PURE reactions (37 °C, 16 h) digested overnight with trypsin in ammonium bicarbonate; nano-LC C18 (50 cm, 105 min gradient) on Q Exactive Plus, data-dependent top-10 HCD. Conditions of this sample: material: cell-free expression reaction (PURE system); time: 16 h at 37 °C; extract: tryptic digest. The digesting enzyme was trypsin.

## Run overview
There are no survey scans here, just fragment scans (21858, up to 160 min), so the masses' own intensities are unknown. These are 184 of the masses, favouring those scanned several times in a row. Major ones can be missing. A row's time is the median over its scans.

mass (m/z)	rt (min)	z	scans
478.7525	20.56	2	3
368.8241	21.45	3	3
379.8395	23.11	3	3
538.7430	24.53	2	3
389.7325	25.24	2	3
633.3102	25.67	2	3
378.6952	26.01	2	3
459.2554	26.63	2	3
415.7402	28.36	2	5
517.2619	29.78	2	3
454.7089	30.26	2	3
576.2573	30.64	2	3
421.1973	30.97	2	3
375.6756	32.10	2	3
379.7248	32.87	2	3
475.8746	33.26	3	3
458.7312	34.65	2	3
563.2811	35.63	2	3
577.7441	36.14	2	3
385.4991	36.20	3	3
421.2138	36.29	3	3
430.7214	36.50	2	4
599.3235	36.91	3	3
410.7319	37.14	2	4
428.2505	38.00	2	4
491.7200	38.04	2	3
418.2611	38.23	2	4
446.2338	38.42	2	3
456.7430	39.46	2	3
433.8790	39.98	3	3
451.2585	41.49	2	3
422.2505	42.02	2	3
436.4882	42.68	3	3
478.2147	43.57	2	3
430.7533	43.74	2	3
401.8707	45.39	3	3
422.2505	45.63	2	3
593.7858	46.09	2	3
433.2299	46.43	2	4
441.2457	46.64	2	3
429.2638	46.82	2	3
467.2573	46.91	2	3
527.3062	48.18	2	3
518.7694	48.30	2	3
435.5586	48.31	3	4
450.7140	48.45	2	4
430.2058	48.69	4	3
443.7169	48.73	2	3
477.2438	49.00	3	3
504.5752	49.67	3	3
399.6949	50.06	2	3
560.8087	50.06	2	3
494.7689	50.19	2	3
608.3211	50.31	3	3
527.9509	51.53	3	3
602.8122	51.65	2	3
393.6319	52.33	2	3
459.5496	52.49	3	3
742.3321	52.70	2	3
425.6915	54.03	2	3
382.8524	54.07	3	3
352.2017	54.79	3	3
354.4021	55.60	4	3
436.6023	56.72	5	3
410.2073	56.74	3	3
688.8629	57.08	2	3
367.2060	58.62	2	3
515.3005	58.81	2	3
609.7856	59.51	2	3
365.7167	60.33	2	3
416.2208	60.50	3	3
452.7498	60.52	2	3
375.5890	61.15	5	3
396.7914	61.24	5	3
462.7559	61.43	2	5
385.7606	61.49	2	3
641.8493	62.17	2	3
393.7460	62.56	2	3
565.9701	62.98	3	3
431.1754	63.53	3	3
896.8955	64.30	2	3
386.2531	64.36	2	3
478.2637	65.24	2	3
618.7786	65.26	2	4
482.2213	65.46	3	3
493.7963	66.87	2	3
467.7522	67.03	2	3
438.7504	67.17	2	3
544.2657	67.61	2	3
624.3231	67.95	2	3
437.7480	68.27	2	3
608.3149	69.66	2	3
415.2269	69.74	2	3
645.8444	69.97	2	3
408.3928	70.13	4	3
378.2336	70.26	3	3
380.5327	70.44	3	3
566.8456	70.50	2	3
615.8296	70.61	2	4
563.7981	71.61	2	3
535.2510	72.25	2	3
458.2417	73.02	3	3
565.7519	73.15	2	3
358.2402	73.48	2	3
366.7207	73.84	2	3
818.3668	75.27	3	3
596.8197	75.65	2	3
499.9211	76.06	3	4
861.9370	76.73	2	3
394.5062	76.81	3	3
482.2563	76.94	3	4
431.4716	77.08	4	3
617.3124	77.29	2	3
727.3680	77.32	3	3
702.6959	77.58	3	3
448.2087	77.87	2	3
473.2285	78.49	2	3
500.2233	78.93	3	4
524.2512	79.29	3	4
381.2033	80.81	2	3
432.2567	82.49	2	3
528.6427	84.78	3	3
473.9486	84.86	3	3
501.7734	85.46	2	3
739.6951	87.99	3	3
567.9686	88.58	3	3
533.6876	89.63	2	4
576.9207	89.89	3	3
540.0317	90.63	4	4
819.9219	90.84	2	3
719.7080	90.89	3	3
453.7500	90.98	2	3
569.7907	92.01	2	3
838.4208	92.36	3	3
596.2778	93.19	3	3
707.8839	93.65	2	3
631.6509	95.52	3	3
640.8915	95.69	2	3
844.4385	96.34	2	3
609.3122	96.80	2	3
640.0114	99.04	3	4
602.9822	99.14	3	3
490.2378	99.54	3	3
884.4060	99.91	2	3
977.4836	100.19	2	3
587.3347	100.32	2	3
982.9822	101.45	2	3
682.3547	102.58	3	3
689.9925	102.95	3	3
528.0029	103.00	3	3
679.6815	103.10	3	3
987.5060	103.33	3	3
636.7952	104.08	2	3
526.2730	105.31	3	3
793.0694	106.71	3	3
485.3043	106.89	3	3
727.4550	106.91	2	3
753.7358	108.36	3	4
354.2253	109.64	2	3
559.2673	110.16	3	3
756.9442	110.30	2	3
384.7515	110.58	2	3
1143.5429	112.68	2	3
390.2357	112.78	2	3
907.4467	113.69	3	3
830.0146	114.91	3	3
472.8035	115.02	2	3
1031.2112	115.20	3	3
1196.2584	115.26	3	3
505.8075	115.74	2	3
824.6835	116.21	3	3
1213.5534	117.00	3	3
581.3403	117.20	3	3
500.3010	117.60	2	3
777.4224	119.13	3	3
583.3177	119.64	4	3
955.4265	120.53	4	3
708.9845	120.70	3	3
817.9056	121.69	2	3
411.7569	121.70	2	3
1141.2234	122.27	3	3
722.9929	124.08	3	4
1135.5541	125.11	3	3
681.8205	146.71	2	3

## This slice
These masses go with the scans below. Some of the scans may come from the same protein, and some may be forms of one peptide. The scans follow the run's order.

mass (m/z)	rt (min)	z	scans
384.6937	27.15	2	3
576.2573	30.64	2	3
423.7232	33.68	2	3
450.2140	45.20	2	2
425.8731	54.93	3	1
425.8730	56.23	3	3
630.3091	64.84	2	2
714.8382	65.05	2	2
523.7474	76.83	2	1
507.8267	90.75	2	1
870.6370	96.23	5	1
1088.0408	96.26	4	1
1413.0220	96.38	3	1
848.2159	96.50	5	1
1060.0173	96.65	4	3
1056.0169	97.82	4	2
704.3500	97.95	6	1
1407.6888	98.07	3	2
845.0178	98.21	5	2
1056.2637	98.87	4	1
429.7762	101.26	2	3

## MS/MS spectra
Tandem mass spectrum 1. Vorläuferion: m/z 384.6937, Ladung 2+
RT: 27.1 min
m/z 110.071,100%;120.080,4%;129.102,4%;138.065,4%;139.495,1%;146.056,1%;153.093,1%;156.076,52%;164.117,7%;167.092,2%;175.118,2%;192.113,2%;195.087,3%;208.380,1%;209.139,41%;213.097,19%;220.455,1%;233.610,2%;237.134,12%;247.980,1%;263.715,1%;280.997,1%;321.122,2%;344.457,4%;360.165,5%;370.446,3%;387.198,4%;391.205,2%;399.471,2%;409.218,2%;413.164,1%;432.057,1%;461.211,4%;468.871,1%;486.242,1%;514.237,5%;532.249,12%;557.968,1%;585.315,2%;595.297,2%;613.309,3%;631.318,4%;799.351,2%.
Best hit: HVATFGH
Chance of being right: 0.99
Runners-up: none found
Source protein: 1-acyl-sn-glycerol-3-phosphate acyltransferase (plsC, P26647, Escherichia coli)
Fragment matches:
  110.07 imm H
  156.08 y1
  209.14 a2
  213.10 y2
  237.13 b2
  532.25 y5
  360.17 y3
  514.24 y5-H2O
  631.32 y6
  120.08 imm F
  138.07 y1-H2O
  461.21 y4
  195.09 y2-H2O
  613.31 b6
  391.21 b4-H2O
  585.32 a6
  595.30 b6-H2O
  409.22 b4

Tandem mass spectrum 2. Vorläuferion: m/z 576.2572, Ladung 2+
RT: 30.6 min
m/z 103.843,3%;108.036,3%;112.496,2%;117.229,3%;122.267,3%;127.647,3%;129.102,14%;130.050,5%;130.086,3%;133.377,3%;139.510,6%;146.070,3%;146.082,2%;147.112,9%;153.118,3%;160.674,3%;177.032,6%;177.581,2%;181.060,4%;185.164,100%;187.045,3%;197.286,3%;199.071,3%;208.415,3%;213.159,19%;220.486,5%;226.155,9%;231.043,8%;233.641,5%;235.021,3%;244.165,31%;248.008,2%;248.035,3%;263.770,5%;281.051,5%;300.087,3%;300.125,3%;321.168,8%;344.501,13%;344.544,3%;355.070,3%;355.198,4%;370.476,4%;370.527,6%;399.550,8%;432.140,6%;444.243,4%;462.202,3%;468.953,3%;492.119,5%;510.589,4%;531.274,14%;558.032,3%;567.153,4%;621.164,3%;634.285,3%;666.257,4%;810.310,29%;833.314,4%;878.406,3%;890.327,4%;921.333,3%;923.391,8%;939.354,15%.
Best hit: VIC(+305.07)SAEPK
Chance of being right: 0.90
Runners-up: none found
Source protein: Large ribosomal subunit protein bL36 (rpmJ, P0A7Q7, Escherichia coli)
Fragment matches:
  185.16 a2
  244.17 y2
  213.16 b2
  939.35 y6
  531.27 y5
  129.10 y1-H2O
  147.11 y1
  226.16 y2-H2O
  444.24 y4
  355.20 y3-H2O
  567.15 int(C(+305.07)SA)
  890.33 b6-H2O
  921.33 y6-H2O
  130.09 y1-NH3

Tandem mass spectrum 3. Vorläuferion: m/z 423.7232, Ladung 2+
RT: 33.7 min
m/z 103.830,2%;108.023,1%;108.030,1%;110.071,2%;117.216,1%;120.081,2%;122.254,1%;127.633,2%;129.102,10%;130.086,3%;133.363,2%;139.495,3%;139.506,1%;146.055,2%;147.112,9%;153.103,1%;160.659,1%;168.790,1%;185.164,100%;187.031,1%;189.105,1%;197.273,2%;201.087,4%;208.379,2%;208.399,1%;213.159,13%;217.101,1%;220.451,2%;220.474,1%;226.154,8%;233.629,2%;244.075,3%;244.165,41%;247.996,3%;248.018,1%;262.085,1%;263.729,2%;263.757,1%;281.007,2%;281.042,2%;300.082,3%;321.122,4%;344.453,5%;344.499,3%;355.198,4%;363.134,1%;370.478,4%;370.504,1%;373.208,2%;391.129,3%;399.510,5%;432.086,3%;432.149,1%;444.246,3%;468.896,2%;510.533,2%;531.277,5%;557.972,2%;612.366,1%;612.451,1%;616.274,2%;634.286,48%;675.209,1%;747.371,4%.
Compared with scan 2, the neutral mass is about 305.07 Da lighter. Recurring here: that scan's b2, y1, y2, y4 and y5. Shifted by that mass: that scan's y6 to 634.29.
Best hit: VICSAEPK
Chance of being right: 0.99
Runners-up: none found
Source protein: Large ribosomal subunit protein bL36 (rpmJ, P0A7Q7, Escherichia coli)
Fragment matches:
  185.16 a2
  634.29 y6
  244.17 y2
  213.16 b2
  129.10 y1-H2O
  147.11 y1
  226.15 y2-H2O
  531.28 y5
  747.37 y7
  355.20 y3-H2O
  201.09 int(AE)
  391.13 int(CSAE)
  244.08 int(CSA-H2O)
  130.09 y1-NH3
  444.25 y4
  616.27 y6-H2O
  373.21 y3
  217.10 int(IC)
  262.09 int(CSA)
  189.11 int(IC-CO)

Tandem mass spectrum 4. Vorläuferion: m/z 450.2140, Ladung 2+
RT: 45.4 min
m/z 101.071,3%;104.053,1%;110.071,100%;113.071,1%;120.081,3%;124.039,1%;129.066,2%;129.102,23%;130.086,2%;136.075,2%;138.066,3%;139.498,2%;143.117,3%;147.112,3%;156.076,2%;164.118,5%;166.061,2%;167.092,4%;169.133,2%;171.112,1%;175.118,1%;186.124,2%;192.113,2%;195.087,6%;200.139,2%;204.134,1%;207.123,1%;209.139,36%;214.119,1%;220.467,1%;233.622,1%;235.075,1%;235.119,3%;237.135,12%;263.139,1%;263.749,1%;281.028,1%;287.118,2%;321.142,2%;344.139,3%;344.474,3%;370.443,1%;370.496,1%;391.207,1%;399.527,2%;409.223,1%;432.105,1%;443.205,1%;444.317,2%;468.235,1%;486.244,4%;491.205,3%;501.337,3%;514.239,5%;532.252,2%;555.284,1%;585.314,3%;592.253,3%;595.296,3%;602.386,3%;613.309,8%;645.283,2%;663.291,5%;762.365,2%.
Compared with scan 1, the neutral mass is about 131.04 Da heavier. The peaks in common include that scan's b2, b4 and b6. Shifted by that mass: that scan's y1 to 287.12 (y2 here), y2 to 344.14 (y3 here), y3 to 491.21 (y4 here), y4 to 592.25 (y5 here), y5 to 663.29 (y6 here).
Best hit: HVATFGHM
Chance of being right: 0.99
Runners-up: none found
Source protein: 1-acyl-sn-glycerol-3-phosphate acyltransferase (plsC, P26647, Escherichia coli)
Fragment matches:
  110.07 imm H
  209.14 a2
  237.14 b2
  613.31 b6
  195.09 int(GH)
  663.29 y6
  167.09 int(GH-CO)
  120.08 imm F
  585.31 a6
  491.21 y4
  143.12 int(VA-CO)
  344.14 y3
  595.30 b6-H2O
  592.25 y5
  287.12 y2
  645.28 y6-H2O
  762.37 y7
  171.11 int(VA)
  391.21 b4-H2O
  104.05 imm M
  409.22 b4
  443.21 int(TFGH)

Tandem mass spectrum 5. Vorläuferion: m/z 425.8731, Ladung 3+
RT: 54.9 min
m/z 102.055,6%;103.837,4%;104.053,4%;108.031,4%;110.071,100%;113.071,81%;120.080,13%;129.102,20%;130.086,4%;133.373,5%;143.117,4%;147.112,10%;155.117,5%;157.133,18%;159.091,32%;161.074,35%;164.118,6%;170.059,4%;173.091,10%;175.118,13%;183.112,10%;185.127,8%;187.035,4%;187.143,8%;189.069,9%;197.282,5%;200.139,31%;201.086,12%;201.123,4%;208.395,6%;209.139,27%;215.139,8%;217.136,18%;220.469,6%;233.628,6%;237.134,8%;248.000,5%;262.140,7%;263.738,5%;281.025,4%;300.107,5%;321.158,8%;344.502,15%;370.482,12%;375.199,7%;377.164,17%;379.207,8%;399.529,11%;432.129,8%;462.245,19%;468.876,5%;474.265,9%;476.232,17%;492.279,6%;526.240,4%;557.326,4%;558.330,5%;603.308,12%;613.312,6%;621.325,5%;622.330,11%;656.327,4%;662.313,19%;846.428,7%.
Best hit: HVATFGHM(+15.99)FGR
Chance of being right: 0.99
Runners-up: none found
Source protein: 1-acyl-sn-glycerol-3-phosphate acyltransferase (plsC, P26647, Escherichia coli)
Fragment matches:
  110.07 imm H
  209.14 a2
  462.25 y4-CH4SO
  175.12 y1
  120.08 imm F
  379.21 y3
  237.13 b2
  613.31 b6
  526.24 y4
  656.33 y6-CH4SO
  104.05 imm M
Probably mixed in: IAELDKEVAER (3+), giving b2 185.13, y3 375.20, y4 474.27, y5 603.31, y7 846.43

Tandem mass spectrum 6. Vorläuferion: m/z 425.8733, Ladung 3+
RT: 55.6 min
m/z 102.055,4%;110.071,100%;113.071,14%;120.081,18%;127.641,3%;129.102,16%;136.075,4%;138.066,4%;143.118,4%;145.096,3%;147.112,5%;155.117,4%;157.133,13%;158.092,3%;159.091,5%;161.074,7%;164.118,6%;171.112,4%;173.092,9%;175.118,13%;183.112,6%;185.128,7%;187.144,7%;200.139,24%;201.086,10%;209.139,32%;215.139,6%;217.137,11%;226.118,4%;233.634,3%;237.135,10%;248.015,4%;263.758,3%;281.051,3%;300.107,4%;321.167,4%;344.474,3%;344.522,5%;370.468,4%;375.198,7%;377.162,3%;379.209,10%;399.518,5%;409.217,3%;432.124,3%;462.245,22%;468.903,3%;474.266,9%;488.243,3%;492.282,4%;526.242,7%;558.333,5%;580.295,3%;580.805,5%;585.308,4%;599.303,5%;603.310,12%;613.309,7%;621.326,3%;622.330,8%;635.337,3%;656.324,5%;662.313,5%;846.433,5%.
The same precursor as scan 5. Recurring here: that scan's b2, b6, y1, y3 and y4.
Best hit: HVATFGHM(+15.99)FGR
Chance of being right: 0.99
Runners-up: none found
Source protein: 1-acyl-sn-glycerol-3-phosphate acyltransferase (plsC, P26647, Escherichia coli)
Fragment matches:
  110.07 imm H
  209.14 a2
  462.25 y4-CH4SO
  120.08 imm F
  175.12 y1
  379.21 y3
  237.14 b2
  613.31 b6
  526.24 y4
  656.32 y6-CH4SO
  599.30 y5-CH4SO
  158.09 y1-NH3
  409.22 b4
Probably mixed in: IAELDKEVAER (3+), giving b2 185.13, y3 375.20, y4 474.27, y5 603.31, y7 846.43

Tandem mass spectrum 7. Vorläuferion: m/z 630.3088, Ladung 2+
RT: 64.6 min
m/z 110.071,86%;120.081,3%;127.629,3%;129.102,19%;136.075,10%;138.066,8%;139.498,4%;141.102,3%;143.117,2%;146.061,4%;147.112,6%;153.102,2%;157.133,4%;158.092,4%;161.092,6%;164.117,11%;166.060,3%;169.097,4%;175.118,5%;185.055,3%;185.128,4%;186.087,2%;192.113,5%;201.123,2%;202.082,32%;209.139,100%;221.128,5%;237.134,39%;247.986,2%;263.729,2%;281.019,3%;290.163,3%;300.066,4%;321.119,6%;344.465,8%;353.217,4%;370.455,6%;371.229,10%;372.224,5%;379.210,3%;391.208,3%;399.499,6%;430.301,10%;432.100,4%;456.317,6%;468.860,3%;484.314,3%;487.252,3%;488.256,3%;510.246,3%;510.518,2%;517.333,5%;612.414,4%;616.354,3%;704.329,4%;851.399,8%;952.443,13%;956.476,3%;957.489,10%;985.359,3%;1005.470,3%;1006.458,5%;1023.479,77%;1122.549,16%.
Relative to scan 5, the neutral mass is about 15.99 Da lighter. Recurring here: scan 5's b2, y1 and y3. Moved by the same mass: that scan's y4 to 510.25.
Best hit: HVATFGHMFGR
Chance of being right: 0.99
Runners-up: none found
Source protein: 1-acyl-sn-glycerol-3-phosphate acyltransferase (plsC, P26647, Escherichia coli)
Fragment matches:
  209.14 a2
  110.07 imm H
  1023.48 y9
  237.13 b2
  1122.55 y10
  952.44 y8
  851.40 y7
  175.12 y1
  1006.46 y9-NH3
  158.09 y1-NH3
  704.33 y6
  120.08 imm F
  1005.47 y9-H2O
  510.25 y4
  391.21 b4-H2O
  379.21 y3
  290.16 b3-H2O

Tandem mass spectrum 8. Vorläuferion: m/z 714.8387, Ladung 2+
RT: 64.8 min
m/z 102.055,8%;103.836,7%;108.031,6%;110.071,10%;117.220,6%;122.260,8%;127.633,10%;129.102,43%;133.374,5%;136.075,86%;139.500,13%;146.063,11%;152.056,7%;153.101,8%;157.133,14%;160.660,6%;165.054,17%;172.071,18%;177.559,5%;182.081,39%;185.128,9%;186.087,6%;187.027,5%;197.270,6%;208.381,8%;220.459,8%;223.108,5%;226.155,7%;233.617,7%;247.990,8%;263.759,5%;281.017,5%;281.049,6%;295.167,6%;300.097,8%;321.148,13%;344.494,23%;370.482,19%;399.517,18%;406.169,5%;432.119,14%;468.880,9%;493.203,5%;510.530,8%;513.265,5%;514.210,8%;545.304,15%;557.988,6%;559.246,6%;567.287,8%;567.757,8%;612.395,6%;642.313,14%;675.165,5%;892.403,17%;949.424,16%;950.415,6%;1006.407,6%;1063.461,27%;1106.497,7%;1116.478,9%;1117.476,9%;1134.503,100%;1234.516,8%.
Best hit: KPTDAESYGNAIY
Chance of being right: 0.99
Runners-up: none found
Source protein: 1-acyl-sn-glycerol-3-phosphate acyltransferase (plsC, P26647, Escherichia coli)
Fragment matches:
  1134.50 b11
  136.08 imm Y
  182.08 y1
  1063.46 b10
  172.07 int(GN)
  892.40 b8
  949.42 b9
  642.31 b6
  157.13 int(AI-CO)
  1117.48 b11-NH3
  185.13 int(AI)
  567.76 b11²⁺
  102.06 imm E
  514.21 int(PTDAE)
  226.16 b2
  186.09 int(NA)
  559.25 b11-NH3²⁺
  295.17 y2
  406.17 int(YGNA)
  513.27 b5

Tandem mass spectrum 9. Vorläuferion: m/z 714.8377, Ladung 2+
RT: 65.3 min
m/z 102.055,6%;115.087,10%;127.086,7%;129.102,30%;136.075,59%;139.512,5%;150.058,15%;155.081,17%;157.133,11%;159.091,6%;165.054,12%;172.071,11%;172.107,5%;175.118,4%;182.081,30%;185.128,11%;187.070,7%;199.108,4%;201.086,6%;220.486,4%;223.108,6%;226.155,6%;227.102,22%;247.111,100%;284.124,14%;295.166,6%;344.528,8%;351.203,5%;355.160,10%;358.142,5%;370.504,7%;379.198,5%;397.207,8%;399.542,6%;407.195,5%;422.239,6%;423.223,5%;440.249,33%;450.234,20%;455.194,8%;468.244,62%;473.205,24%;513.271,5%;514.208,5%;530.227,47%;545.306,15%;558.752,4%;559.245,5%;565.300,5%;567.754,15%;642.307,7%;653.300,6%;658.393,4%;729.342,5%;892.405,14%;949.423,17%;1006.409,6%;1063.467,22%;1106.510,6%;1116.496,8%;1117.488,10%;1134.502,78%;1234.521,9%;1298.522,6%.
The same precursor as scan 8. Recurring here: that scan's b6, b8, b9, b10, b11, b11²⁺, y1 and y2.
Best hit: KPTDAESYGNAIY
Chance of being right: 0.99
Runners-up: none found
Source protein: 1-acyl-sn-glycerol-3-phosphate acyltransferase (plsC, P26647, Escherichia coli)
Fragment matches:
  1134.50 b11
  136.08 imm Y
  182.08 y1
  1063.47 b10
  949.42 b9
  567.75 b11²⁺
  892.41 b8
  1117.49 b11-NH3
  1116.50 b11-H2O
  642.31 b6
  102.06 imm E
  295.17 y2
  226.16 b2
  1106.51 a11
  559.25 b11-NH3²⁺
  729.34 b7
  513.27 b5
  558.75 b11-H2O²⁺

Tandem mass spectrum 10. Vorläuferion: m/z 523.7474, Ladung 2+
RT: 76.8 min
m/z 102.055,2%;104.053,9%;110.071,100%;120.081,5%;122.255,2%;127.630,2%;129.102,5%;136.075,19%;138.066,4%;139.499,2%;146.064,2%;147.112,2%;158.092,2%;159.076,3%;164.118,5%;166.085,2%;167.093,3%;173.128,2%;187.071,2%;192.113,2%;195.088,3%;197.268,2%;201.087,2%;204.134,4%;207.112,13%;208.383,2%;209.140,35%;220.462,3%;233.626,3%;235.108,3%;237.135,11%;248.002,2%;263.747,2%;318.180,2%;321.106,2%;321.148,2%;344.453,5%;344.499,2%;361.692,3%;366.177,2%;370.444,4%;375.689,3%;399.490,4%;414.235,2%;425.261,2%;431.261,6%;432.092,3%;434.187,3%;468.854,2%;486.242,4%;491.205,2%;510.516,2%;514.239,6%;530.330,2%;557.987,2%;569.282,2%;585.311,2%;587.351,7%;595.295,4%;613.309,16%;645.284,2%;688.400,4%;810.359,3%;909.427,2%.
Against scan 4, this peptide measures about 147.07 Da heavier. Recurring here: that scan's b2 and b6. Moved by the same mass: scan 4's y2 to 434.19 (y3 here), y3 to 491.21 (y4 here), y6 to 810.36 (y7 here), y7 to 909.43 (y8 here).
Best hit: HVATFGHMF
Chance of being right: 0.98
Runners-up: none found
Source protein: 1-acyl-sn-glycerol-3-phosphate acyltransferase (plsC, P26647, Escherichia coli)
Fragment matches:
  110.07 imm H
  209.14 a2
  613.31 b6
  237.14 b2
  104.05 imm M
  120.08 imm F
  595.30 b6-H2O
  434.19 y3
  195.09 int(GH)
  167.09 int(GH-CO)
  810.36 y7
  375.69 b7²⁺
  166.09 y1
  585.31 a6
  491.21 y4
  909.43 y8

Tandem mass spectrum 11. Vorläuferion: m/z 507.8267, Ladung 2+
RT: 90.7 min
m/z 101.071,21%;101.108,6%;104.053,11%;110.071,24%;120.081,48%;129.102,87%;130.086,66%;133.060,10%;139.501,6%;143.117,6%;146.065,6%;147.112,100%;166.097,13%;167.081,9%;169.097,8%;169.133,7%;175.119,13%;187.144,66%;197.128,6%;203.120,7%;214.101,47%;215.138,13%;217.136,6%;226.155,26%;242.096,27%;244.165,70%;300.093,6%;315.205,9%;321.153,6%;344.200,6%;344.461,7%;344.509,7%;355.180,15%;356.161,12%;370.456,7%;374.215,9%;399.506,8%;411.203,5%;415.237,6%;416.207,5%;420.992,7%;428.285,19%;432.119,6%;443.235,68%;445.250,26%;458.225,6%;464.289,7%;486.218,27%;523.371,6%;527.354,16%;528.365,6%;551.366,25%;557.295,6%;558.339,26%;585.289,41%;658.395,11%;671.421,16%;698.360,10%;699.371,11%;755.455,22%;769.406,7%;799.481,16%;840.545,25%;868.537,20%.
Best hit: RLAPLFGLK
Chance of being right: 0.30
Runners-up: none found
Source protein: 1-acyl-sn-glycerol-3-phosphate acyltransferase (plsC, P26647, Escherichia coli), if the peptide is right
Fragment matches:
  147.11 y1
  129.10 y1-H2O
  130.09 y1-NH3
  120.08 imm F
  840.55 a8
  551.37 b5
  755.46 b7
  868.54 b8
  464.29 y4
  523.37 a5
  101.11 imm K

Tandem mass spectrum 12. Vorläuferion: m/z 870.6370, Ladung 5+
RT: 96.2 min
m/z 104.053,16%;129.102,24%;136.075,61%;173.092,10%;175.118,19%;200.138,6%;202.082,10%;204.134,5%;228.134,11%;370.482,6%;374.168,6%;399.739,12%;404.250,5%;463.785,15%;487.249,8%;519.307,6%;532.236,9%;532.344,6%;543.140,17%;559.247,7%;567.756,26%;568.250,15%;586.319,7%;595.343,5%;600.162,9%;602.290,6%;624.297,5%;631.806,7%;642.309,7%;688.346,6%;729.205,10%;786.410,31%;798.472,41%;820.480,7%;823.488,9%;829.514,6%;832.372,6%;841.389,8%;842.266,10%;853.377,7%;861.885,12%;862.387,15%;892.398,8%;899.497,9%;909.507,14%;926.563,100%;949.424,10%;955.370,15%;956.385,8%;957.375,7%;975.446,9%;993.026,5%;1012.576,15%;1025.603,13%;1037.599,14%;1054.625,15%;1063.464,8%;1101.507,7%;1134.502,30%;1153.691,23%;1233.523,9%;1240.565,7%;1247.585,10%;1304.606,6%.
Compared with scan 8, this peptide measures about 2920.49 Da heavier. The peaks in common include scan 8's b6, b8, b9, b10, b11 and b11²⁺.
Best hit: KPTDAESYGNAIYIANHQNNYDMVTASNIVQPPTVTVGKK
Chance of being right: 0.90
Runners-up: none found
Source protein: 1-acyl-sn-glycerol-3-phosphate acyltransferase (plsC, P26647, Escherichia coli)
Fragment matches:
  926.56 y9
  136.08 imm Y
  1134.50 b11
  567.76 b11²⁺
  129.10 y1-H2O
  1153.69 y11
  104.05 imm M
  463.79 y9²⁺
  1054.63 y10
  1037.60 y10-NH3
  228.13 int(NI)
  949.42 b9
  173.09 int(TA)
  1247.59 b12
  202.08 int(SN)
  532.24 b10²⁺
  892.40 b8
  1063.46 b10
  559.25 b11-NH3²⁺
  820.48 y16²⁺
  1101.51 b20²⁺
  642.31 b6
  1240.57 b22²⁺
  519.31 y10-NH3²⁺
  532.34 y5
  374.17 int(TASN)
  829.51 y8
  200.14 int(NI-CO)
  993.03 y19²⁺
  624.30 b12²⁺
  595.34 int(PPTVTV)

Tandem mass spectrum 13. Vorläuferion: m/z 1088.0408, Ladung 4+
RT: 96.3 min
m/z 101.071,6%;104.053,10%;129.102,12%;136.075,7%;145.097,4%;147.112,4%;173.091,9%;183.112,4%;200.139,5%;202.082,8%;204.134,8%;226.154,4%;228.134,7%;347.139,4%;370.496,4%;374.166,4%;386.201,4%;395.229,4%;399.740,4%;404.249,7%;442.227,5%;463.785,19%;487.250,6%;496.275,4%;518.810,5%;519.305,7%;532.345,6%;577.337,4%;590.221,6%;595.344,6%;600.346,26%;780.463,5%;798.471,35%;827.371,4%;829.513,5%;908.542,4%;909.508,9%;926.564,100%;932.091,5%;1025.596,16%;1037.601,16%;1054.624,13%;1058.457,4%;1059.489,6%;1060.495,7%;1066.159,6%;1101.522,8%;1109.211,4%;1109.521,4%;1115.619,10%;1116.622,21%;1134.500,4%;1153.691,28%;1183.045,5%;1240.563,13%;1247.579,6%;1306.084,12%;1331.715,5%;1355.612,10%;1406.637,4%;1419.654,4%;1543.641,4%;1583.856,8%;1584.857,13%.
The same neutral mass as scan 12, in a different charge state and at about the same time. Recurring here: scan 12's b20²⁺, b22²⁺, y5, y8, y9, y9²⁺, y10 and y11.
Best hit: KPTDAESYGNAIYIANHQNNYDMVTASNIVQPPTVTVGKK
Chance of being right: 0.90
Runners-up: none found
Source protein: 1-acyl-sn-glycerol-3-phosphate acyltransferase (plsC, P26647, Escherichia coli)
Fragment matches:
  926.56 y9
  1153.69 y11
  463.79 y9²⁺
  1037.60 y10-NH3
  1240.56 b22²⁺
  1054.62 y10
  1306.08 b23²⁺
  129.10 y1-H2O
  104.05 imm M
  1355.61 b24²⁺
  173.09 int(TA)
  1101.52 b20²⁺
  202.08 int(SN)
  519.31 y10-NH3²⁺
  136.08 imm Y
  228.13 int(NI)
  1247.58 b12
  595.34 int(PPTVTV)
  1066.16 b29³⁺
  101.07 imm Q
  532.35 y5
  518.81 y10-H2O²⁺
  829.51 y8
  1183.05 b21²⁺
  200.14 int(NI-CO)
  442.23 b4
  827.37 b22³⁺
  374.17 int(TASN)
  908.54 y9-H2O
  147.11 y1
  145.10 int(TA-CO)
  226.15 b2
  395.23 int(PPTV)
  496.28 int(PPTVT)
  1134.50 b11
  386.20 int(ASNI)
Probably mixed in: M(+15.99)AQENPGVDVPVYGVPINTR (2+), giving b3 347.14, b5 590.22, y5 600.35, y10 1115.62

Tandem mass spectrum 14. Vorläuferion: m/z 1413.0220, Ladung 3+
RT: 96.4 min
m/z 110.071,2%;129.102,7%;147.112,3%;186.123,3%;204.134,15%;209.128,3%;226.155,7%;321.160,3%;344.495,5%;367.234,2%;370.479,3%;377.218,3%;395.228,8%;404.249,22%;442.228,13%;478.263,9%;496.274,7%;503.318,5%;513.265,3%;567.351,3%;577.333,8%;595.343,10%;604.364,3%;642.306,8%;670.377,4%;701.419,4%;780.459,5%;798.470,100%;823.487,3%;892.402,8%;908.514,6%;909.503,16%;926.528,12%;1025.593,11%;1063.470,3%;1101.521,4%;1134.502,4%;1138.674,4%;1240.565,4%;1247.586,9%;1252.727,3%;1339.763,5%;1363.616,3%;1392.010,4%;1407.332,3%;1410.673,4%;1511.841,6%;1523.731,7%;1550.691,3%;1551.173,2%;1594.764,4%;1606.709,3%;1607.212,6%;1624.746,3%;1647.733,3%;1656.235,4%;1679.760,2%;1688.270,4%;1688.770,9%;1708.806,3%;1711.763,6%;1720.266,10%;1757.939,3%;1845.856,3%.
Against scan 13, the neutral mass is about 112.09 Da lighter. The peaks in common include scan 13's b2, b4, b11, b12, b20²⁺, b22²⁺ and y1.
Best hit: KPTDAESYGNAIYIANHQNNYDM(+15.99)VTASNIVQPPTVTVGK
Chance of being right: 0.99
Runners-up: none found
Source protein: 1-acyl-sn-glycerol-3-phosphate acyltransferase (plsC, P26647, Escherichia coli)
Fragment matches:
  798.47 y8
  404.25 y4
  909.50 y9-NH3
  204.13 y2
  442.23 b4
  926.53 y9
  1025.59 y10
  1720.27 b31²⁺
  595.34 int(PPTVTV)
  1247.59 b12
  642.31 b6
  395.23 int(PPTV)
  892.40 b8
  129.10 y1-H2O
  496.27 int(PPTVT)
  226.16 b2
  1523.73 b14
  1711.76 b31-NH3²⁺
  1607.21 b29²⁺+i
  1511.84 y15
  908.51 y9-H2O
  503.32 y5
  780.46 y8-H2O
  1339.76 y13
  1134.50 b11
  1240.57 b22²⁺
  1101.52 b20²⁺
  701.42 y7
  670.38 y13²⁺
  1594.76 b15
  1410.67 b13
  1656.24 b30²⁺
  1138.67 y11
  513.27 b5
  1252.73 y12
  604.36 y6
  147.11 y1
  1363.62 b24²⁺
  1708.81 b16
  209.13 b2-NH3
  1063.47 b10
  1757.94 y17
  186.12 y2-H2O
  1407.33 prec-NH3³⁺
  1606.71 b29²⁺
  1845.86 b17
  1647.73 b30-NH3²⁺
  110.07 imm H

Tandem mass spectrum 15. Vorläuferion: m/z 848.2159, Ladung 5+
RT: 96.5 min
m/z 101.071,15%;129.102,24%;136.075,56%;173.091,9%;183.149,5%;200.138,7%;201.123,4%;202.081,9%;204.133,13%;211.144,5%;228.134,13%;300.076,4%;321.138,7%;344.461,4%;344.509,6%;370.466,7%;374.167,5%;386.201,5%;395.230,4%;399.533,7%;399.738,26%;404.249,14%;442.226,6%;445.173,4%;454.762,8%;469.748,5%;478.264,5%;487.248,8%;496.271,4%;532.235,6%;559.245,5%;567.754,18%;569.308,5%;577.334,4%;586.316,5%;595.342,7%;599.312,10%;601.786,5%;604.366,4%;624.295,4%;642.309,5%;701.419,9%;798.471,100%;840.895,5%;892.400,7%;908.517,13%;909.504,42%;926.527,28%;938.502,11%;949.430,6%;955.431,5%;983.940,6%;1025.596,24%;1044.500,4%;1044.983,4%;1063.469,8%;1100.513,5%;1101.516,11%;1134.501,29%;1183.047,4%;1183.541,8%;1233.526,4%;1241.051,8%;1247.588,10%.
The same neutral mass as scan 14, in a different charge state and at about the same time. Shared peaks include that scan's b20²⁺, y2, y4, y6, y7, y8, y9 and y10.
Best hit: KPTDAESYGNAIYIANHQNNYDM(+15.99)VTASNIVQPPTVTVGK
Chance of being right: 0.90
Runners-up: none found
Source protein: 1-acyl-sn-glycerol-3-phosphate acyltransferase (plsC, P26647, Escherichia coli)
Fragment matches:
  798.47 y8
  136.08 imm Y
  909.50 y9-NH3
  1134.50 b11
  926.53 y9
  399.74 y8²⁺
  1025.60 y10
  129.10 y1-H2O
  567.75 b11²⁺
  101.07 imm Q
  404.25 y4
  204.13 y2
  228.13 int(NI)
  908.52 y9-H2O
  1101.52 b20²⁺
  1247.59 b12
  701.42 y7
  173.09 int(TA)
  202.08 int(SN)
  1183.54 b21²⁺+i
  454.76 y9-H2O²⁺
  1063.47 b10
  595.34 int(PPTVTV)
  200.14 int(NI-CO)
  892.40 b8
  532.24 b10²⁺
  949.43 b9
  442.23 b4
  559.25 b11-NH3²⁺
  374.17 int(TASN)
  642.31 b6
  386.20 int(ASNI)
  624.30 b12²⁺
  1044.50 b19²⁺
  604.37 y6
  1183.05 b21²⁺
  395.23 int(PPTV)
  201.12 int(VT)

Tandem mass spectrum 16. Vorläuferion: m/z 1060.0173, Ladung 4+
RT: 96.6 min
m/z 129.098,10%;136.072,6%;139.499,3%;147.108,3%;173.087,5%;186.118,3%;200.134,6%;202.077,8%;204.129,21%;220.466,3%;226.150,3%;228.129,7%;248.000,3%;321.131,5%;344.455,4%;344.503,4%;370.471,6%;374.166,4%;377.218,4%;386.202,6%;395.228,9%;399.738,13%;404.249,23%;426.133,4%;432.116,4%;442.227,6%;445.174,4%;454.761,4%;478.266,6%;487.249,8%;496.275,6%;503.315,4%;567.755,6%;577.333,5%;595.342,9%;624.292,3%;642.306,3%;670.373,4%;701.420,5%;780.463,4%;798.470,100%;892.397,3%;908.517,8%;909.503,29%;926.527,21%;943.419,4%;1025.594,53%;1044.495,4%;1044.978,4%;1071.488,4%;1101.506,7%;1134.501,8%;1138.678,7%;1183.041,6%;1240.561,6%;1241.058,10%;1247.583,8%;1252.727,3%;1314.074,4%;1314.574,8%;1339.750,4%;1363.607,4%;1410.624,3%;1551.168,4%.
The same neutral mass as scan 15, in a different charge state and at about the same time. Recurring here: that scan's b20²⁺, b21²⁺, y4, y7, y8, y8²⁺, y9 and y10.
Best hit: KPTDAESYGNAIYIANHQNNYDM(+15.99)VTASNIVQPPTVTVGK
Chance of being right: 0.99
Runners-up: none found
Source protein: 1-acyl-sn-glycerol-3-phosphate acyltransferase (plsC, P26647, Escherichia coli)
Fragment matches:
  798.47 y8
  1025.59 y10
  909.50 y9-NH3
  404.25 y4
  926.53 y9
  399.74 y8²⁺
  1241.06 b22²⁺+i
  395.23 int(PPTV)
  595.34 int(PPTVTV)
  1134.50 b11
  1314.57 b23²⁺+i
  908.52 y9-H2O
  1247.58 b12
  1138.68 y11
  1101.51 b20²⁺
  496.28 int(PPTVT)
  442.23 b4
  567.76 b11²⁺
  1240.56 b22²⁺
  386.20 int(ASNI)
  1183.04 b21²⁺
  701.42 y7
  1314.07 b23²⁺
  454.76 y9-H2O²⁺
  1363.61 b24²⁺
  374.17 int(TASN)
  1071.49 b29³⁺
  1044.50 b19²⁺
  780.46 y8-H2O
  426.13 int(YDM(+15.99))
  1339.75 y13
  670.37 y13²⁺
  503.32 y5
  1252.73 y12
  624.29 b12²⁺
  642.31 b6
  892.40 b8

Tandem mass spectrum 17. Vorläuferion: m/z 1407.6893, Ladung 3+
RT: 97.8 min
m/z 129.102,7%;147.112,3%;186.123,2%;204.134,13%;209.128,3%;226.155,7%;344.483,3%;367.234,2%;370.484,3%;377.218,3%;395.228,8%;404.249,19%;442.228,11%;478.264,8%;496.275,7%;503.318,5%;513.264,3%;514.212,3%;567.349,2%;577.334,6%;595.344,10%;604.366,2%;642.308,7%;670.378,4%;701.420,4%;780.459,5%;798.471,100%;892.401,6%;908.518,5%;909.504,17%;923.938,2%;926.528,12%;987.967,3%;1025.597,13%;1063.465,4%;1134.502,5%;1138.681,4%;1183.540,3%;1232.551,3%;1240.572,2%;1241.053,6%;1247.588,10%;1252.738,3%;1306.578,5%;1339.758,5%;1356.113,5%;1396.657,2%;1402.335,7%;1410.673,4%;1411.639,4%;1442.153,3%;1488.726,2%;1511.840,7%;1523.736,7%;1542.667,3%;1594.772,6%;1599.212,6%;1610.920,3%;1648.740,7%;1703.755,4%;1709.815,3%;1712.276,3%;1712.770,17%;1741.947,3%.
Compared with scan 16, this peptide measures about 15.99 Da lighter. Recurring here: that scan's y7, y8, y9, y10, y11, y12, y13 and y13²⁺.
Best hit: KPTDAESYGNAIYIANHQNNYDMVTASNIVQPPTVTVGK
Chance of being right: 0.99
Runners-up: none found
Source protein: 1-acyl-sn-glycerol-3-phosphate acyltransferase (plsC, P26647, Escherichia coli)
Fragment matches:
  798.47 y8
  404.25 y4
  909.50 y9-NH3
  204.13 y2
  1025.60 y10
  926.53 y9
  442.23 b4
  1247.59 b12
  595.34 int(PPTVTV)
  395.23 int(PPTV)
  129.10 y1-H2O
  496.28 int(PPTVT)
  1511.84 y15
  1523.74 b14
  226.16 b2
  642.31 b6
  892.40 b8
  1594.77 b15
  503.32 y5
  908.52 y9-H2O
  1134.50 b11
  1339.76 y13
  780.46 y8-H2O
  701.42 y7
  1138.68 y11
  670.38 y13²⁺
  1063.47 b10
  513.26 b5
  209.13 b2-NH3
  147.11 y1
  1741.95 y17
  1252.74 y12
  1610.92 y16
  514.21 int(PTDAE)
  186.12 y2-H2O
  604.37 y6

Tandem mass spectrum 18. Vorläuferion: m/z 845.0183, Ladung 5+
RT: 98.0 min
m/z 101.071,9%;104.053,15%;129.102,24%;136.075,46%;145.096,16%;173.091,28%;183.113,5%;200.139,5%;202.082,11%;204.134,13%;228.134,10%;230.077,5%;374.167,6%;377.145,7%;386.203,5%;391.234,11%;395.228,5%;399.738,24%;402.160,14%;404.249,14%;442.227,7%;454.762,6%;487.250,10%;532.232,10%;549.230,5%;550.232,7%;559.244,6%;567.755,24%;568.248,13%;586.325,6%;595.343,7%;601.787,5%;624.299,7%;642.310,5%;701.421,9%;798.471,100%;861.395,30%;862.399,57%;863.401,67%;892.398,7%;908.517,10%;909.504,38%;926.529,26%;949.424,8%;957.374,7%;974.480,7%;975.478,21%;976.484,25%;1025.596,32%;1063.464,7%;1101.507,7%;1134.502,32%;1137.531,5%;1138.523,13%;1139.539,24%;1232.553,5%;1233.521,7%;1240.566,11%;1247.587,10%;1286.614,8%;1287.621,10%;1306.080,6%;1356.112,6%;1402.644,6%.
Same neutral mass as scan 17, at another charge and at about the same time. The peaks in common include scan 17's b11, b12, y2, y4, y7, y8, y9 and y10.
Best hit: KPTDAESYGNAIYIANHQNNYDMVTASNIVQPPTVTVGK
Chance of being right: 0.90
Runners-up: none found
Source protein: 1-acyl-sn-glycerol-3-phosphate acyltransferase (plsC, P26647, Escherichia coli)
Fragment matches:
  798.47 y8
  136.08 imm Y
  909.50 y9-NH3
  1025.60 y10
  1134.50 b11
  173.09 int(TA)
  926.53 y9
  567.76 b11²⁺
  399.74 y8²⁺
  129.10 y1-H2O
  145.10 int(TA-CO)
  104.05 imm M
  404.25 y4
  204.13 y2
  1240.57 b22²⁺
  202.08 int(SN)
  1247.59 b12
  532.23 b10²⁺
  228.13 int(NI)
  908.52 y9-H2O
  101.07 imm Q
  701.42 y7
  949.42 b9
  892.40 b8
  442.23 b4
  624.30 b12²⁺
  1063.46 b10
  595.34 int(PPTVTV)
  1101.51 b20²⁺
  374.17 int(TASN)
  454.76 y9-H2O²⁺
  1306.08 b23²⁺
  559.24 b11-NH3²⁺
  200.14 int(NI-CO)
  642.31 b6
  395.23 int(PPTV)
  386.20 int(ASNI)

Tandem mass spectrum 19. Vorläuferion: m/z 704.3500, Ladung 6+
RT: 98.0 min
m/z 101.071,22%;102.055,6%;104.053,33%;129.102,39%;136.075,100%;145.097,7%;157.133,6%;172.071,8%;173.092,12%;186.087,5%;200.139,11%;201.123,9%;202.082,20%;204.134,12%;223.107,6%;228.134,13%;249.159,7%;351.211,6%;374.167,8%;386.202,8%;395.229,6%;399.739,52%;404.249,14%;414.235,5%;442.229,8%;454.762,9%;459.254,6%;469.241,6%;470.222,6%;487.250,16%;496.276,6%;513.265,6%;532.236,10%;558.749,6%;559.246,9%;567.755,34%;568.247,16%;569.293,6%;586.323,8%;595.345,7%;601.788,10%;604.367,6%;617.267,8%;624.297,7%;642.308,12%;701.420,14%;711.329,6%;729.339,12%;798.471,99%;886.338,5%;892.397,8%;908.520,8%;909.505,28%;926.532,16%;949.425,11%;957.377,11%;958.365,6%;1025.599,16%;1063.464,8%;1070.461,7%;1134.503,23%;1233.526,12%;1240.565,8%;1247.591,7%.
Same neutral mass as scan 18, at another charge and at about the same time. Shared peaks include that scan's b22²⁺, y2, y4, y7, y8, y8²⁺, y9 and y10.
Best hit: KPTDAESYGNAIYIANHQNNYDMVTASNIVQPPTVTVGK
Chance of being right: 0.90
Runners-up: none found
Source protein: 1-acyl-sn-glycerol-3-phosphate acyltransferase (plsC, P26647, Escherichia coli)
Fragment matches:
  136.08 imm Y
  798.47 y8
  399.74 y8²⁺
  129.10 y1-H2O
  567.76 b11²⁺
  104.05 imm M
  909.51 y9-NH3
  1134.50 b11
  101.07 imm Q
  202.08 int(SN)
  1025.60 y10
  926.53 y9
  701.42 y7
  404.25 y4
  228.13 int(NI)
  173.09 int(TA)
  642.31 b6
  204.13 y2
  729.34 b7
  200.14 int(NI-CO)
  949.43 b9
  532.24 b10²⁺
  454.76 y9-H2O²⁺
  201.12 int(VT)
  559.25 b11-NH3²⁺
  1063.46 b10
  1240.57 b22²⁺
  172.07 int(GN)
  908.52 y9-H2O
  386.20 int(ASNI)
  892.40 b8
  374.17 int(TASN)
  442.23 b4
  595.35 int(PPTVTV)
  1247.59 b12
  624.30 b12²⁺
  145.10 int(TA-CO)
  102.06 imm E
  513.27 b5
  496.28 int(PPTVT)
  558.75 b11-H2O²⁺
  351.21 y7²⁺
  711.33 b7-H2O
  395.23 int(PPTV)
  604.37 y6
  186.09 int(NA)
  414.24 a4

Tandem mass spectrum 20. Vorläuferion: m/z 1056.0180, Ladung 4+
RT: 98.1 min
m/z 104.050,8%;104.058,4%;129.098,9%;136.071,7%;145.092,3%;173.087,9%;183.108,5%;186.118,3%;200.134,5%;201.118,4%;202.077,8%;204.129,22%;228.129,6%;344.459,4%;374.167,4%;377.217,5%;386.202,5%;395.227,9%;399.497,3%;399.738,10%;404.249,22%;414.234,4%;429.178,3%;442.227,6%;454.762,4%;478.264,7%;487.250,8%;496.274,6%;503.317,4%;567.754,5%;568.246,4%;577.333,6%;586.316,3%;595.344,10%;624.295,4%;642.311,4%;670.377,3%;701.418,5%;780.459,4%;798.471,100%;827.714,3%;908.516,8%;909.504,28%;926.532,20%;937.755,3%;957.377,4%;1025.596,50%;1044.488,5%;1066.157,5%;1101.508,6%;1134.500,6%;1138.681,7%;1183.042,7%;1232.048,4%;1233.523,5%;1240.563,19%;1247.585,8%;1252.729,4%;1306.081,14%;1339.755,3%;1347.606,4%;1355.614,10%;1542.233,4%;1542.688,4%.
The same neutral mass as scan 17, in a different charge state and at about the same time. Recurring here: that scan's y7, y8, y9, y10, y11, y12, y13 and y13²⁺.
Best hit: KPTDAESYGNAIYIANHQNNYDMVTASNIVQPPTVTVGK
Chance of being right: 0.99
Runners-up: none found
Source protein: 1-acyl-sn-glycerol-3-phosphate acyltransferase (plsC, P26647, Escherichia coli)
Fragment matches:
  798.47 y8
  1025.60 y10
  909.50 y9-NH3
  404.25 y4
  926.53 y9
  1240.56 b22²⁺
  1306.08 b23²⁺
  595.34 int(PPTVTV)
  399.74 y8²⁺
  1355.61 b24²⁺
  395.23 int(PPTV)
  104.05 imm M
  908.52 y9-H2O
  1247.59 b12
  1183.04 b21²⁺
  1138.68 y11
  496.27 int(PPTVT)
  1134.50 b11
  1101.51 b20²⁺
  442.23 b4
  1066.16 b29³⁺
  386.20 int(ASNI)
  1044.49 b19²⁺
  567.75 b11²⁺
  701.42 y7
  454.76 y9-H2O²⁺
  642.31 b6
  1232.05 b22-NH3²⁺
  503.32 y5
  780.46 y8-H2O
  624.30 b12²⁺
  374.17 int(TASN)
  1252.73 y12
  414.23 a4
  1339.76 y13
  937.76 b25³⁺
  670.38 y13²⁺

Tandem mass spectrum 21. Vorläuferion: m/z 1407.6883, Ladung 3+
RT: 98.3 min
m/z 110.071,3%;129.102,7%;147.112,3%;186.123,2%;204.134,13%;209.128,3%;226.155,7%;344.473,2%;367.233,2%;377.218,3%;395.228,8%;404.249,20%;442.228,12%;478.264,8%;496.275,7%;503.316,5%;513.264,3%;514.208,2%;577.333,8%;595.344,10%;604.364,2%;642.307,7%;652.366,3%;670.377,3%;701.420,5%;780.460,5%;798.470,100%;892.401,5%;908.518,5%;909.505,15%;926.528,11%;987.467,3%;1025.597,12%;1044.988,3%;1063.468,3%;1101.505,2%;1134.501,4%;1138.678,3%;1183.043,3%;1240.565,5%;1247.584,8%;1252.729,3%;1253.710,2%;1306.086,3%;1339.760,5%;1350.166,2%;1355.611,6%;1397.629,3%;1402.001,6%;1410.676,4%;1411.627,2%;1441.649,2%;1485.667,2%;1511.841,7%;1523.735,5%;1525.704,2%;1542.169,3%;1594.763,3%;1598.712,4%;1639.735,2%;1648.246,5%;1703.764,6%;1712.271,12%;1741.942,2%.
Same neutral mass as scan 20, at another charge and at about the same time. The peaks in common include scan 20's y7, y8, y9, y10, y11, y12, y13 and y13²⁺.
Best hit: KPTDAESYGNAIYIANHQNNYDMVTASNIVQPPTVTVGK
Chance of being right: 0.99
Runners-up: none found
Source protein: 1-acyl-sn-glycerol-3-phosphate acyltransferase (plsC, P26647, Escherichia coli)
Fragment matches:
  798.47 y8
  404.25 y4
  909.51 y9-NH3
  204.13 y2
  1025.60 y10
  442.23 b4
  926.53 y9
  595.34 int(PPTVTV)
  395.23 int(PPTV)
  1247.58 b12
  226.16 b2
  1511.84 y15
  129.10 y1-H2O
  642.31 b6
  496.28 int(PPTVT)
  1402.00 prec-NH3³⁺
  1355.61 b24²⁺
  1703.76 b31-NH3²⁺
  1240.57 b22²⁺
  892.40 b8
  1339.76 y13
  1648.25 b30²⁺
  701.42 y7
  908.52 y9-H2O
  1523.74 b14
  503.32 y5
  780.46 y8-H2O
  1134.50 b11
  1598.71 b29²⁺
  670.38 y13²⁺
  1138.68 y11
  1306.09 b23²⁺
  513.26 b5
  987.47 b18²⁺
  209.13 b2-NH3
  147.11 y1
  1183.04 b21²⁺
  1252.73 y12
  1397.63 b25-NH3²⁺
  1594.76 b15
  110.07 imm H
  1063.47 b10
  1101.51 b20²⁺
  1441.65 b26²⁺
  186.12 y2-H2O
  1741.94 y17
  1639.74 b30-NH3²⁺
  604.36 y6

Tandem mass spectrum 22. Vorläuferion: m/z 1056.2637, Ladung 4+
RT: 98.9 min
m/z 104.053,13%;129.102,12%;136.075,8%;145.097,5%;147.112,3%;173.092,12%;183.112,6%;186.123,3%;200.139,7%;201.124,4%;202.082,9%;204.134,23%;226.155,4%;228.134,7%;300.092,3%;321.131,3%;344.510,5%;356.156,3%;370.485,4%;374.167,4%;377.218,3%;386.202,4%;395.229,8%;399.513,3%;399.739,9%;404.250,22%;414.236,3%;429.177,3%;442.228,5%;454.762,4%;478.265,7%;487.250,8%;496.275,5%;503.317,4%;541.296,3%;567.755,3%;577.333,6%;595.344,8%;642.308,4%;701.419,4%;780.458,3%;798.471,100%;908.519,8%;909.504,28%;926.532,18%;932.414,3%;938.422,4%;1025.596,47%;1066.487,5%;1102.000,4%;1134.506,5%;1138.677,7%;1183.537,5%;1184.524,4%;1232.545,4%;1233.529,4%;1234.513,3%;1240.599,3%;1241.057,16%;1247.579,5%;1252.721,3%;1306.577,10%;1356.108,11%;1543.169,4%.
Best hit: KPTDAESYGNAIYIAN(+0.98)HQNNYDMVTASNIVQPPTVTVGK
Chance of being right: 0.35
Runners-up: KPTDAESYGNAIYIANHQN(+0.98)NYDMVTASNIVQPPTVTVGK (prob. 0.30); KPTDAESYGNAIYIANHQNN(+0.98)YDMVTASNIVQPPTVTVGK (prob. 0.25)
The site of the modification is ambiguous.
Source protein: 1-acyl-sn-glycerol-3-phosphate acyltransferase (plsC, P26647, Escherichia coli)
Fragment matches for the first candidate:
  798.47 y8
  1025.60 y10
  909.50 y9-NH3
  204.13 y2
  404.25 y4
  926.53 y9
  1241.06 b22²⁺
  104.05 imm M
  129.10 y1-H2O
  173.09 int(TA)
  1356.11 b24²⁺
  1306.58 b23²⁺
  399.74 y8²⁺
  202.08 int(SN)
  395.23 int(PPTV)
  136.08 imm Y
  595.34 int(PPTVTV)
  908.52 y9-H2O
  200.14 int(NI-CO)
  228.13 int(NI)
  1138.68 y11
  183.11 int(VT-H2O)
  442.23 b4
  1066.49 b29³⁺
  1183.54 b21²⁺
  496.28 int(PPTVT)
  145.10 int(TA-CO)
  1134.51 b11
  1247.58 b12
  1102.00 b20²⁺
  386.20 int(ASNI)
  454.76 y9-H2O²⁺
  503.32 y5
  201.12 int(VT)
  374.17 int(TASN)
  1232.55 b22-NH3²⁺
  701.42 y7
  642.31 b6
  226.16 b2
  1252.72 y12
  567.76 b11²⁺
  147.11 y1
  186.12 y2-H2O
  780.46 y8-H2O
  414.24 a4

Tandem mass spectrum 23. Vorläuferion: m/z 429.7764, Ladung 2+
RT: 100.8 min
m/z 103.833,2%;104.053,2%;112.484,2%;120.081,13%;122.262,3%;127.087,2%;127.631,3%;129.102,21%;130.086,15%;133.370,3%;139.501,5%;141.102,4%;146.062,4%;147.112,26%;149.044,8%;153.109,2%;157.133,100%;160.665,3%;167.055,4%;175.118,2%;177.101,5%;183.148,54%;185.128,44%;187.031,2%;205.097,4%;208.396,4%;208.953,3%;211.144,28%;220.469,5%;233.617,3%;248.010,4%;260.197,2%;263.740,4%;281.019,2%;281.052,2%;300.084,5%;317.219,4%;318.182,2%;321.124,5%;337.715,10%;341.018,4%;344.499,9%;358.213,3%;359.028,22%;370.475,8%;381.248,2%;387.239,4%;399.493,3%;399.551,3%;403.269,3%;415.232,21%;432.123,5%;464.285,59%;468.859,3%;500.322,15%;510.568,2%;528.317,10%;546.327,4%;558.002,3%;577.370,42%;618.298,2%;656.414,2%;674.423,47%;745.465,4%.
Best hit: LAPLFGLK
Chance of being right: 0.99
Runners-up: none found
Source protein: 1-acyl-sn-glycerol-3-phosphate acyltransferase (plsC, P26647, Escherichia coli)
Fragment matches:
  157.13 a2
  464.29 y4
  183.15 int(PL-CO)
  674.42 y6
  185.13 b2
  577.37 y5
  211.14 int(PL)
  147.11 y1
  129.10 y1-H2O
  415.23 int(PLFG)
  130.09 y1-NH3
  120.08 imm F
  528.32 int(PLFGL)
  337.72 y6²⁺
  177.10 int(FG-CO)
  317.22 y3
  205.10 int(FG)
  745.47 y7
  358.21 int(PLF)
  318.18 int(LFG)
  260.20 y2

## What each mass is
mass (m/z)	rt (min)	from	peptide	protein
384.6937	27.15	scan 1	HVATFGH	plsC
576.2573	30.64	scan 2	VIC(+305.07)SAEPK	rpmJ
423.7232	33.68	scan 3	VICSAEPK	rpmJ
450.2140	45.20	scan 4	HVATFGHM	plsC
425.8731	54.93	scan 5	HVATFGHM(+15.99)FGR	plsC
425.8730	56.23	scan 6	HVATFGHM(+15.99)FGR	plsC
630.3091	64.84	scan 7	HVATFGHMFGR	plsC
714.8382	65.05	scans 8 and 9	KPTDAESYGNAIY	plsC
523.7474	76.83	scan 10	HVATFGHMF	plsC
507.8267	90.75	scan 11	RLAPLFGLK (only a guess)	plsC, if the peptide is right
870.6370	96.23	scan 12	KPTDAESYGNAIYIANHQNNYDMVTASNIVQPPTVTVGKK	plsC
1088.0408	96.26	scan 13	KPTDAESYGNAIYIANHQNNYDMVTASNIVQPPTVTVGKK	plsC
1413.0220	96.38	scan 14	KPTDAESYGNAIYIANHQNNYDM(+15.99)VTASNIVQPPTVTVGK	plsC
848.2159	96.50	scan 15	KPTDAESYGNAIYIANHQNNYDM(+15.99)VTASNIVQPPTVTVGK	plsC
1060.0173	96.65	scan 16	KPTDAESYGNAIYIANHQNNYDM(+15.99)VTASNIVQPPTVTVGK	plsC
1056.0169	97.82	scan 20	KPTDAESYGNAIYIANHQNNYDMVTASNIVQPPTVTVGK	plsC
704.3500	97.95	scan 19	KPTDAESYGNAIYIANHQNNYDMVTASNIVQPPTVTVGK	plsC
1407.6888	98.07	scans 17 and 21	KPTDAESYGNAIYIANHQNNYDMVTASNIVQPPTVTVGK	plsC
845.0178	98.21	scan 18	KPTDAESYGNAIYIANHQNNYDMVTASNIVQPPTVTVGK	plsC
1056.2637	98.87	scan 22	KPTDAESYGNAIYIAN(+0.98)HQNNYDMVTASNIVQPPTVTVGK (site uncertain)	plsC
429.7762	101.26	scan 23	LAPLFGLK	plsC

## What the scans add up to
- Scans 1, 4, 5, 6, 7, 8, 9, 10, 12, 13, 14, 15, 16, 17, 18, 19, 20, 21, 22 and 23: 8 peptides of 1-acyl-sn-glycerol-3-phosphate acyltransferase (plsC, P26647, Escherichia coli). These scans cover residues 34-52 and 57-96 of its 245 residues. Scan 11 may belong here too.